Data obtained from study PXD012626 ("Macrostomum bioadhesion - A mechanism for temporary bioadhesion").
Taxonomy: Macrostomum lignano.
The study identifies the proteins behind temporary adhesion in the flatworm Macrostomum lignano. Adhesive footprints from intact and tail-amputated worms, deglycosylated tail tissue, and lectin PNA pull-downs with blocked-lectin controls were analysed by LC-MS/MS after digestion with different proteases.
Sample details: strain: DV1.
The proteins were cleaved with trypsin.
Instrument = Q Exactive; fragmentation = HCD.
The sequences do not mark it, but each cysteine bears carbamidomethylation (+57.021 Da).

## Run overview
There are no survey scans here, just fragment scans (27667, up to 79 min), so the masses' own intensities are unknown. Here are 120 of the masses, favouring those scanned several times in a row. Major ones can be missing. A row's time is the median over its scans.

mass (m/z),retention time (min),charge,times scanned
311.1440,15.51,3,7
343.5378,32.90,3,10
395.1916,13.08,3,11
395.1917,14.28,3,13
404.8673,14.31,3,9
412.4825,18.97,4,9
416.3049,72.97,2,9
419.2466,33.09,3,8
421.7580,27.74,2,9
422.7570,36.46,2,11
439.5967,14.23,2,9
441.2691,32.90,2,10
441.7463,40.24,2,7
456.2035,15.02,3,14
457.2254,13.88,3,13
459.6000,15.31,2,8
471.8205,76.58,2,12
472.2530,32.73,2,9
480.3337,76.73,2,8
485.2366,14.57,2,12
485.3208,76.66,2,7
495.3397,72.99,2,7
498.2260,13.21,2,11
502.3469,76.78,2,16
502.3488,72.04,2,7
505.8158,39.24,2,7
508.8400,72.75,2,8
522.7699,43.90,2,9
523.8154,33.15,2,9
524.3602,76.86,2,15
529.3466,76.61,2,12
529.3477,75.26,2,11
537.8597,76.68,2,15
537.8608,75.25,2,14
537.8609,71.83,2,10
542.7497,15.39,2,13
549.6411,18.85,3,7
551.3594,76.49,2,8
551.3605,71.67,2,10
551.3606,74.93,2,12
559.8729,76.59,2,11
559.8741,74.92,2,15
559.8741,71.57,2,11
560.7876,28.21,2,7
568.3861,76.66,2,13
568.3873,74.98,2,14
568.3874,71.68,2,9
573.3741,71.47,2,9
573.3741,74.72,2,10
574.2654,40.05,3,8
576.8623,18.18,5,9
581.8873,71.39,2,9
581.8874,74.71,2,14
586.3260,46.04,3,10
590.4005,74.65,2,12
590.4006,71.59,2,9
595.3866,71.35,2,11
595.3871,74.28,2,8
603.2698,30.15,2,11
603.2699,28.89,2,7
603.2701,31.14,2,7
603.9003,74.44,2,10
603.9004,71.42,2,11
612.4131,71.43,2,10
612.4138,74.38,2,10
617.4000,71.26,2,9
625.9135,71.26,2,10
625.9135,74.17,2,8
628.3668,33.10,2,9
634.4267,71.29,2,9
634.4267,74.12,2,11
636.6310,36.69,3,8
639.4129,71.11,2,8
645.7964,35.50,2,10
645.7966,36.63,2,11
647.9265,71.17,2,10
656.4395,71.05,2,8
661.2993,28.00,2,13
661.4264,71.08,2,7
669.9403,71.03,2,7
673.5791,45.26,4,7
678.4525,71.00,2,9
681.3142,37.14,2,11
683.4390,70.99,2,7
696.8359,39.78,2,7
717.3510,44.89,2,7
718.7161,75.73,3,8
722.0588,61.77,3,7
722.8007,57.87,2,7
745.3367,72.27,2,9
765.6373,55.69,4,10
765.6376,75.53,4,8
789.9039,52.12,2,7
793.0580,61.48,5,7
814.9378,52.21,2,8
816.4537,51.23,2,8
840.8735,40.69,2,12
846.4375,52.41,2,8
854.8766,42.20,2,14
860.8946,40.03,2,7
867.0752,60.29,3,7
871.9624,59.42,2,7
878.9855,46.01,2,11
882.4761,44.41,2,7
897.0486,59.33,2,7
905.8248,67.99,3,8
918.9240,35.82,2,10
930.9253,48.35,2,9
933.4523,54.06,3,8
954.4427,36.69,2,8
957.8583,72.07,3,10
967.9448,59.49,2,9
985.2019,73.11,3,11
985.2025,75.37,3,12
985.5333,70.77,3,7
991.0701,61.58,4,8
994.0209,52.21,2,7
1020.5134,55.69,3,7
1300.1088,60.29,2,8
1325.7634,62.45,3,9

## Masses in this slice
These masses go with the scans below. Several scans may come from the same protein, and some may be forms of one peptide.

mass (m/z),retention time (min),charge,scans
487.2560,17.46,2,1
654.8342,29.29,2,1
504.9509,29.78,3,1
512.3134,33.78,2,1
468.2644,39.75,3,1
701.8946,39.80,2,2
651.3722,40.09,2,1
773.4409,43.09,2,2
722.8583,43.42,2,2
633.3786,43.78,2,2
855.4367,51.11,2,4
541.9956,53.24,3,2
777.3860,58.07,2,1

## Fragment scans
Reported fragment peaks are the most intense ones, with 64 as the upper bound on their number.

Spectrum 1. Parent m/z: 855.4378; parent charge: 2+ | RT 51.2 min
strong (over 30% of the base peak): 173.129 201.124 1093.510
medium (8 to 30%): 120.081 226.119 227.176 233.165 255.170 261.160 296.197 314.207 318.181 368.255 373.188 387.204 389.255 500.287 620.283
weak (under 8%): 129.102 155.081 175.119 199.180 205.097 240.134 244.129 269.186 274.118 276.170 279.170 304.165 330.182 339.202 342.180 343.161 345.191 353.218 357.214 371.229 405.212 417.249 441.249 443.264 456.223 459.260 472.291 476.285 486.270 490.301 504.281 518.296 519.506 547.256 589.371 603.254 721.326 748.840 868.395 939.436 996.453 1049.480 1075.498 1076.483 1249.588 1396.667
Assigned peaks: y1+ 175.119, y5+ 620.283, y6+ 721.326, y7+ 868.395, y8+ 939.436, y9+ 996.453, y10+ 1093.510, y10++ 547.256, y12+ 1249.588, y13+ 1396.667, b2+ 201.124, b3+ 314.207, b5+ 518.296, y5-NH3+ 603.254, y10-H2O+ 1075.498, y10-NH3+ 1076.483, b3-H2O+ 296.197, b4-H2O+ 443.264, b5-H2O+ 500.287, a2+ 173.129, a5+ 490.301, int. PG 155.081, int. IL-CO 199.180, int. FG 205.097, int. PGA 226.119, int. IL 227.176, int. LF-CO 233.165, int. LF 261.160, int. FGV 304.165, int. LFG 318.181, int. PGAF 373.188, int. LFGV 417.249, imm F 120.081
Assignment: SILFGVPGAFTPTCSR
Chance of being right: 0.99

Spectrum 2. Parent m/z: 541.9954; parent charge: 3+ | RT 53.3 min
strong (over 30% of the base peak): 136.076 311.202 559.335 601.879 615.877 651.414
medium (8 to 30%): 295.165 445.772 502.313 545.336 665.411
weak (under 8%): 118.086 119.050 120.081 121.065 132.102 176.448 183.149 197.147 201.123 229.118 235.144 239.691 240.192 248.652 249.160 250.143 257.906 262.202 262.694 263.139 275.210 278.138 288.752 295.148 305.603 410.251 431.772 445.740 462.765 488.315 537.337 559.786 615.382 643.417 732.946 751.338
Assigned peaks: -
Assignment: none found

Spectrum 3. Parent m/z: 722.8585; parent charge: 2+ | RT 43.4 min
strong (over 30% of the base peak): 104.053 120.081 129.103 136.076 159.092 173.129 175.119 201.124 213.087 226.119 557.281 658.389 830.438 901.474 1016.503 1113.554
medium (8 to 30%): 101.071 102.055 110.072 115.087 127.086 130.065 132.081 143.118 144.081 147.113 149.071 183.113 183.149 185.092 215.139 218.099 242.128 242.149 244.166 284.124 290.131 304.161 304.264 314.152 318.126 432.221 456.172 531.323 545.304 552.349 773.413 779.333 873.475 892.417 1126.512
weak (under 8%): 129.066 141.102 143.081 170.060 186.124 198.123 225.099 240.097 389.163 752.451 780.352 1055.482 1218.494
Assigned peaks: y1+ 175.119, y2+ 304.161, y3+ 432.221, y4+ 545.304, y5+ 658.389, y6+ 773.413, y7+ 830.438, y8+ 901.474, y9+ 1016.503, y10+ 1113.554, y10++ 557.281, b2+ 201.124, b2-H2O+ 183.113, b3-H2O+ 314.152, a2+ 173.129, int. AG 129.066, int. PD-CO 185.092, int. PD 213.087, int. LQ 242.149, int. PDA 284.124, int. PDAGD 456.172, imm Q 101.071, imm E 102.055, imm M 104.053
Assignment: ISMPDAGDILQER
Chance of being right: 0.99

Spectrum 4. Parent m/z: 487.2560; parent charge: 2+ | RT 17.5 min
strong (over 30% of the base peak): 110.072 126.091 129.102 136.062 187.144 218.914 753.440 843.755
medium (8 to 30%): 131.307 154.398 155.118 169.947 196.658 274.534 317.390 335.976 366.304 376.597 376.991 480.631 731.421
Assigned peaks: -
Assignment: unknown

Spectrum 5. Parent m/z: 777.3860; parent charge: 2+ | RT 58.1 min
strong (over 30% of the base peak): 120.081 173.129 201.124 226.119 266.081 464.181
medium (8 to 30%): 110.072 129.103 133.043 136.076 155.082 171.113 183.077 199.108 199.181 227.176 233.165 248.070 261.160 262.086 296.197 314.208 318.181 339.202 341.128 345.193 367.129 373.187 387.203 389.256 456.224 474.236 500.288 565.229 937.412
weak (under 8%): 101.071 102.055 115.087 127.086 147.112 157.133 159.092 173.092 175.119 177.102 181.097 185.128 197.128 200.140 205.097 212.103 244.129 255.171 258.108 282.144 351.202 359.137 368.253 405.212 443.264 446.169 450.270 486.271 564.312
Against scan 1, this peptide measures about 156.10 Da lighter. The peaks in common include that scan's b2+ and b3+. Moved by the same mass: that scan's y5+ to 464.181 (y4+ here), y6+ to 565.229 (y5+ here), y10+ to 937.412 (y9+ here).
Assigned peaks: y2+ 266.081, y3+ 367.129, y4+ 464.181, y5+ 565.229, y9+ 937.412, b2+ 201.124, b3+ 314.208, y2-H2O+ 248.070, y4-H2O+ 446.169, b3-H2O+ 296.197, b4-H2O+ 443.264, b5-H2O+ 500.288, a2+ 173.129, int. PG-CO 127.086, int. PG 155.082, int. TP-CO 171.113, int. FG-CO 177.102, int. TP-H2O 181.097, int. VP 197.128, int. TP 199.108, int. IL-CO 199.181, int. FG 205.097, int. PGA 226.119, int. IL 227.176, int. LF-CO 233.165, int. LF 261.160, int. TC 262.086, int. LFG 318.181, int. PTC-H2O 341.128, int. PTC 359.137, int. PGAF 373.187, int. PGAFT 474.236, imm F 120.081, imm C(cam) 133.043
Assignment: SILFGVPGAFTPTCS
Chance of being right: 0.99

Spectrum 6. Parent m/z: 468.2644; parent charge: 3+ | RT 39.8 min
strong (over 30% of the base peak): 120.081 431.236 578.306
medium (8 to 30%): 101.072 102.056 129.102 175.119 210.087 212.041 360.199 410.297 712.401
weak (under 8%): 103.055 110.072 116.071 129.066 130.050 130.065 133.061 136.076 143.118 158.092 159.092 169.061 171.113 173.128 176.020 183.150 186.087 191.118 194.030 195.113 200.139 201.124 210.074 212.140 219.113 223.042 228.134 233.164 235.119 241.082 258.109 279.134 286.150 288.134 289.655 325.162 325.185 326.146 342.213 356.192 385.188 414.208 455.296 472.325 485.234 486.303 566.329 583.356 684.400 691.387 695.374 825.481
Assigned peaks: y1+ 175.119, y3+ 360.199, y4+ 431.236, y5+ 578.306, y5++ 289.655, y6+ 691.387, b3+ 342.213, b4+ 455.296, b5+ 583.356, b6+ 712.401, b7+ 825.481, y1-NH3+ 158.092, y2-NH3+ 286.150, y4-NH3+ 414.208, b3-NH3+ 325.185, b5-NH3+ 566.329, b6-NH3+ 695.374, a6+ 684.400, int. AG 129.066, int. GQ 186.087, int. FA-CO 191.118, int. NL-CO 200.139, int. FA 219.113, int. NL 228.134, int. QE 258.109, int. NLQ 356.192, int. NLQE 485.234, imm Q 101.072, imm E 102.056, imm F 120.081
Assignment: KVNLQELFAGQR
Chance of being right: 0.99

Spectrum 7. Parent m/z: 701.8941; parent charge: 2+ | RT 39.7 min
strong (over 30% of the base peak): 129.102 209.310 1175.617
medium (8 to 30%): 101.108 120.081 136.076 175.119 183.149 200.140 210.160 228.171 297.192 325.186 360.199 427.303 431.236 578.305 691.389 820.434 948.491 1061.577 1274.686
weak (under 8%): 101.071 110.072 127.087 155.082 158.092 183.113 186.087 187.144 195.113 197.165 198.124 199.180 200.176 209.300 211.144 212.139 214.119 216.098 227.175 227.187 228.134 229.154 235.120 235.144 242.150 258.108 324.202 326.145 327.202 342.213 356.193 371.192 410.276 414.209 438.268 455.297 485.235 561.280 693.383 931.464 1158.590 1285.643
Same neutral mass as scan 6, at another charge and at about the same time. The peaks in common include scan 6's b3+, b4+, y1+, y3+, y4+, y5+ and y6+.
Assigned peaks: y1+ 175.119, y3+ 360.199, y4+ 431.236, y5+ 578.305, y6+ 691.389, y7+ 820.434, y8+ 948.491, y9+ 1061.577, y10+ 1175.617, y11+ 1274.686, b2+ 228.171, b3+ 342.213, b4+ 455.297, y1-NH3+ 158.092, y4-NH3+ 414.209, y5-NH3+ 561.280, y8-NH3+ 931.464, y10-NH3+ 1158.590, b2-H2O+ 210.160, b2-NH3+ 211.144, b3-H2O+ 324.202, b3-NH3+ 325.186, b4-NH3+ 438.268, a1+ 101.108, a2+ 200.176, a4+ 427.303, prec-NH3++ 693.383, int. GQ 186.087, int. NL-CO 200.140, int. VN 214.119, int. NL 228.134, int. LQ 242.150, int. QE 258.108, int. VNL 327.202, int. NLQ 356.193, int. LQE 371.192, int. NLQE 485.235, imm Q 101.071, imm F 120.081
Assignment: KVNLQELFAGQR
Chance of being right: 0.99

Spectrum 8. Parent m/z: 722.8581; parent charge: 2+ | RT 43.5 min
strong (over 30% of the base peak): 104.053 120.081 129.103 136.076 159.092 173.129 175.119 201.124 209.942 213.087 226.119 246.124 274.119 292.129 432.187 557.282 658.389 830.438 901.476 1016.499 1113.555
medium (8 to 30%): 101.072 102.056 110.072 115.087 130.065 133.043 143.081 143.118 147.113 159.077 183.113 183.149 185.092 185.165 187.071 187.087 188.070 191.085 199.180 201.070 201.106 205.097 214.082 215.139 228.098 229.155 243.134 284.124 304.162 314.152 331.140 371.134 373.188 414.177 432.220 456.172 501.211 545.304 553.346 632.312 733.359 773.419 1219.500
Same precursor as scan 3 and at about the same time. Recurring here: scan 3's y4+, y5+, y6+, y7+, y8+, y9+, y10+ and y10++.
Assigned peaks: y1+ 175.119, y2+ 304.162, y3+ 432.220, y4+ 545.304, y5+ 658.389, y6+ 773.419, y7+ 830.438, y8+ 901.476, y9+ 1016.499, y10+ 1113.555, y10++ 557.282, b2+ 201.124, b2-H2O+ 183.113, b3-H2O+ 314.152, a2+ 173.129, int. PDA 284.124, int. PDAGD 456.172, imm Q 101.072, imm E 102.056, imm M 104.053
Assignment: ISMPDAGDILQER
Chance of being right: 0.99

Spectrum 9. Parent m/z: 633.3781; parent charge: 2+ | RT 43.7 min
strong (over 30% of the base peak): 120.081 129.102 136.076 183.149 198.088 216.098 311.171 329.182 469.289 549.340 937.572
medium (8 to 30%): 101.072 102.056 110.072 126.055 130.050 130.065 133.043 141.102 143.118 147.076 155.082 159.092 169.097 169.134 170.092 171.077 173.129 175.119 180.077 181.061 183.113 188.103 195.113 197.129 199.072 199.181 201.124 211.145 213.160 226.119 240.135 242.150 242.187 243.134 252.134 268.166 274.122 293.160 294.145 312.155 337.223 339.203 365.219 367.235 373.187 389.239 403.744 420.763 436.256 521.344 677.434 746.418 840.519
Assigned peaks: y3+ 389.239, y8+ 840.519, y8++ 420.763, y9+ 937.572, y9++ 469.289, b2+ 216.098, b3+ 329.182, y2-H2O+ 243.134, b2-H2O+ 198.088, b2-NH3+ 199.072, b3-H2O+ 311.171, b3-NH3+ 312.155, b8-H2O+ 746.418, a1+ 101.072, a2+ 188.103, int. GLA 242.150, int. PPG 252.134, int. PGL 268.166, int. PGLA 339.203, int. LPPG 365.219, int. PPGLA 436.256, int. PPGLAI 549.340, imm E 102.056
Assignment: QSLPPGLAIKEL
Chance of being right: 0.75

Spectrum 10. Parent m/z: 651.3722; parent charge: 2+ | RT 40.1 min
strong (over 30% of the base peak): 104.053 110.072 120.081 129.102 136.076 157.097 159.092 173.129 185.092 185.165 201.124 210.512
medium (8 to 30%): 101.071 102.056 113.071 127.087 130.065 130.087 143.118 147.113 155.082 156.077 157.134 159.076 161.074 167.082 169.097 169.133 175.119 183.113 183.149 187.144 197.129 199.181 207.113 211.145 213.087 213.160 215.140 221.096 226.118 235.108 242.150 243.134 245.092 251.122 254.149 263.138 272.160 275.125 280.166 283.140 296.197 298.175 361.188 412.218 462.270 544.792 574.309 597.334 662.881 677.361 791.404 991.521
Assigned peaks: -
Assignment: no confident match

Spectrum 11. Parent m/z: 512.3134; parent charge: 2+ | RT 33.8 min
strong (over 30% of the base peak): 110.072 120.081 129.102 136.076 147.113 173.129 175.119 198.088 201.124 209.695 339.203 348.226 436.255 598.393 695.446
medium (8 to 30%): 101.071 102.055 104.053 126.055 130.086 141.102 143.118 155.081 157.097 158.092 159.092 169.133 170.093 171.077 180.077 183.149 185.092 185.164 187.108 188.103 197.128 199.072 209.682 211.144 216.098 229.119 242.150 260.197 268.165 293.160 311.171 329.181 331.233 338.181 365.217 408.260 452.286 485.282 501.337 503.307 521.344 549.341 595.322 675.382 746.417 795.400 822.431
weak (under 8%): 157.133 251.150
Assigned peaks: y1+ 147.113, y2+ 260.197, y3+ 331.233, y5+ 501.337, y6+ 598.393, y7+ 695.446, y7++ 348.226, b2+ 216.098, b3+ 329.181, y1-H2O+ 129.102, y1-NH3+ 130.086, b2-H2O+ 198.088, b2-NH3+ 199.072, b3-H2O+ 311.171, b7-H2O+ 675.382, b8-H2O+ 746.417, a1+ 101.071, a2+ 188.103, prec-H2O++ 503.307, int. GLA 242.150, int. PGL 268.165, int. PGLA 339.203, int. LPPG 365.217, int. PPGLA 436.255, int. PGLAI 452.286, int. PPGLAI 549.341
Assignment: QSLPPGLAIK
Chance of being right: 0.99

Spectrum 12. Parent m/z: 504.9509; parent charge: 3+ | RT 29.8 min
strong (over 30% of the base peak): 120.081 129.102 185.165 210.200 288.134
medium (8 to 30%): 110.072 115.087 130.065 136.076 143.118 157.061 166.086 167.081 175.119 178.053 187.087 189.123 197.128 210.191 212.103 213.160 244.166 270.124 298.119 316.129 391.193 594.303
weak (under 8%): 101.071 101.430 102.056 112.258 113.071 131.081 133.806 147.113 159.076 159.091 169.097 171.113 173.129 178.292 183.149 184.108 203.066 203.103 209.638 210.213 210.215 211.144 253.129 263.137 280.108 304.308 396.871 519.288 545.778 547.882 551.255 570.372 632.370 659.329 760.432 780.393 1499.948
Assigned peaks: y1+ 175.119, y3+ 391.193, y4+ 519.288, y5+ 632.370, y6+ 760.432, y9++ 545.778, y10++ 594.303, b2+ 213.160, a2+ 185.165, imm Q 101.071, imm E 102.056
Assignment: LVLPNSEQLKSER
Chance of being right: 0.99

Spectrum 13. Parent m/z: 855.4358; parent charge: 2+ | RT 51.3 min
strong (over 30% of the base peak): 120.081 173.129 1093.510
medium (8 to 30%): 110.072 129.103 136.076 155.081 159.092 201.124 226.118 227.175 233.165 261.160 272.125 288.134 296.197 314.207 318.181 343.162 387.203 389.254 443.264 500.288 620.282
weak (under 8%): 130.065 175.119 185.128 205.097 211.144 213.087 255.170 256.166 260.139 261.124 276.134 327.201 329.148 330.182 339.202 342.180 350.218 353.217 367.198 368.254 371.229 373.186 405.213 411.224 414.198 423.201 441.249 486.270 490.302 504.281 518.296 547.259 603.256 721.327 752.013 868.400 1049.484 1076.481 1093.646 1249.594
Same precursor as scan 1 and at about the same time. Recurring here: scan 1's b5+, y1+, y5+, y6+, y7+, y10+, y10++ and y12+.
Assigned peaks: y1+ 175.119, y5+ 620.282, y6+ 721.327, y7+ 868.400, y10+ 1093.510, y10++ 547.259, y12+ 1249.594, b2+ 201.124, b3+ 314.207, b5+ 518.296, y5-NH3+ 603.256, y10-NH3+ 1076.481, b3-H2O+ 296.197, b4-H2O+ 443.264, b5-H2O+ 500.288, a2+ 173.129, a5+ 490.302, int. PG 155.081, int. FG 205.097, int. PGA 226.118, int. IL 227.175, int. LF-CO 233.165, int. LF 261.160, int. GAF 276.134, int. LFG 318.181, int. PGAF 373.186, imm F 120.081
Assignment: SILFGVPGAFTPTCSR
Chance of being right: 0.99

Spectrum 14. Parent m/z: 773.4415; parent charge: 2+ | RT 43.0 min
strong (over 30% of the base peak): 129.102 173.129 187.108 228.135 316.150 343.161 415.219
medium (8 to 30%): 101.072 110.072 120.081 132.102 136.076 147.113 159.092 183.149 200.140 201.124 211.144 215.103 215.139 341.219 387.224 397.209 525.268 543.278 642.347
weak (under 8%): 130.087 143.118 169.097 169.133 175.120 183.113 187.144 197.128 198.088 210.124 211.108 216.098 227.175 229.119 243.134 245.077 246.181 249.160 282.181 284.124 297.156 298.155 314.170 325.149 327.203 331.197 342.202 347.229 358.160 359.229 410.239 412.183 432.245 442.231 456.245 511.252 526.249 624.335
Assigned peaks: -
Assignment: unidentified

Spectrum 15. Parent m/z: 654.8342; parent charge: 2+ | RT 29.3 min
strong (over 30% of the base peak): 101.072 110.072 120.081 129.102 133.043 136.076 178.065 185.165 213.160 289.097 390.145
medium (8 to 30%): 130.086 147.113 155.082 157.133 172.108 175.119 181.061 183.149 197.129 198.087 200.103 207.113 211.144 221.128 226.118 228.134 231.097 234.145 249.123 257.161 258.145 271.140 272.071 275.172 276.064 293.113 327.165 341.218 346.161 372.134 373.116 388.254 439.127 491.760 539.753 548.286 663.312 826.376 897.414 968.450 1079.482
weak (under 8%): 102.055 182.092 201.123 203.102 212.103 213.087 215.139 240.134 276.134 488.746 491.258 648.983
Assigned peaks: y1+ 147.113, y2+ 275.172, y3+ 388.254, y4+ 548.286, y5+ 663.312, y6+ 826.376, y7+ 897.414, y8+ 968.450, b2+ 213.160, b3+ 341.218, y1-H2O+ 129.102, y1-NH3+ 130.086, y2-H2O+ 257.161, y2-NH3+ 258.145, y9-NH3+ 1079.482, y9-H2O++ 539.753, a2+ 185.165, int. QAA 271.140, int. YDC 439.127, imm Q 101.072, imm C(cam) 133.043, imm Y 136.076
Assignment: LVQAAYDCLQK
Chance of being right: 0.99

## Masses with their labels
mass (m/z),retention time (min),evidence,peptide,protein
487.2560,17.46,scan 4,no label,-
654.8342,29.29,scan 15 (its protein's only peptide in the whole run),LVQAAYDCLQK,Methionine aminopeptidase (A0A1I8GE66) (rests on one peptide)
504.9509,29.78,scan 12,LVLPNSEQLKSER,DUF2382 domain-containing protein (A0A1I8GRP6)
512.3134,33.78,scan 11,QSLPPGLAIK,Large ribosomal subunit protein eL38 (A0A267DIB4)
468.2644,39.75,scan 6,KVNLQELFAGQR,"Peroxiredoxin-5, mitochondrial (A0A1I8I5Z7)"
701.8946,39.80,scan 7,KVNLQELFAGQR,"Peroxiredoxin-5, mitochondrial (A0A1I8I5Z7)"
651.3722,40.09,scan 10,no label,-
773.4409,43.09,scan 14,no label,-
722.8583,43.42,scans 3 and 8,ISMPDAGDILQER,DUF2382 domain-containing protein (A0A1I8GRP6)
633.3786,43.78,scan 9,QSLPPGLAIKEL (uncertain),"Large ribosomal subunit protein eL38 (A0A267DIB4), if the peptide is right"
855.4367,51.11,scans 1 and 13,SILFGVPGAFTPTCSR,"Peroxiredoxin-5, mitochondrial (A0A1I8I5Z7)"
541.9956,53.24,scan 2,no label,-
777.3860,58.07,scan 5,SILFGVPGAFTPTCS,"Peroxiredoxin-5, mitochondrial (A0A1I8I5Z7)"

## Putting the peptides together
- Scans 1, 5, 6, 7 and 13: 3 peptides of Peroxiredoxin-5, mitochondrial (A0A1I8I5Z7). These scans cover residues 315-342 of its 838 residues.
- Scans 3, 8 and 12: 2 peptides of DUF2382 domain-containing protein (A0A1I8GRP6). These scans cover residues 28-40 and 173-185 of its 223 residues.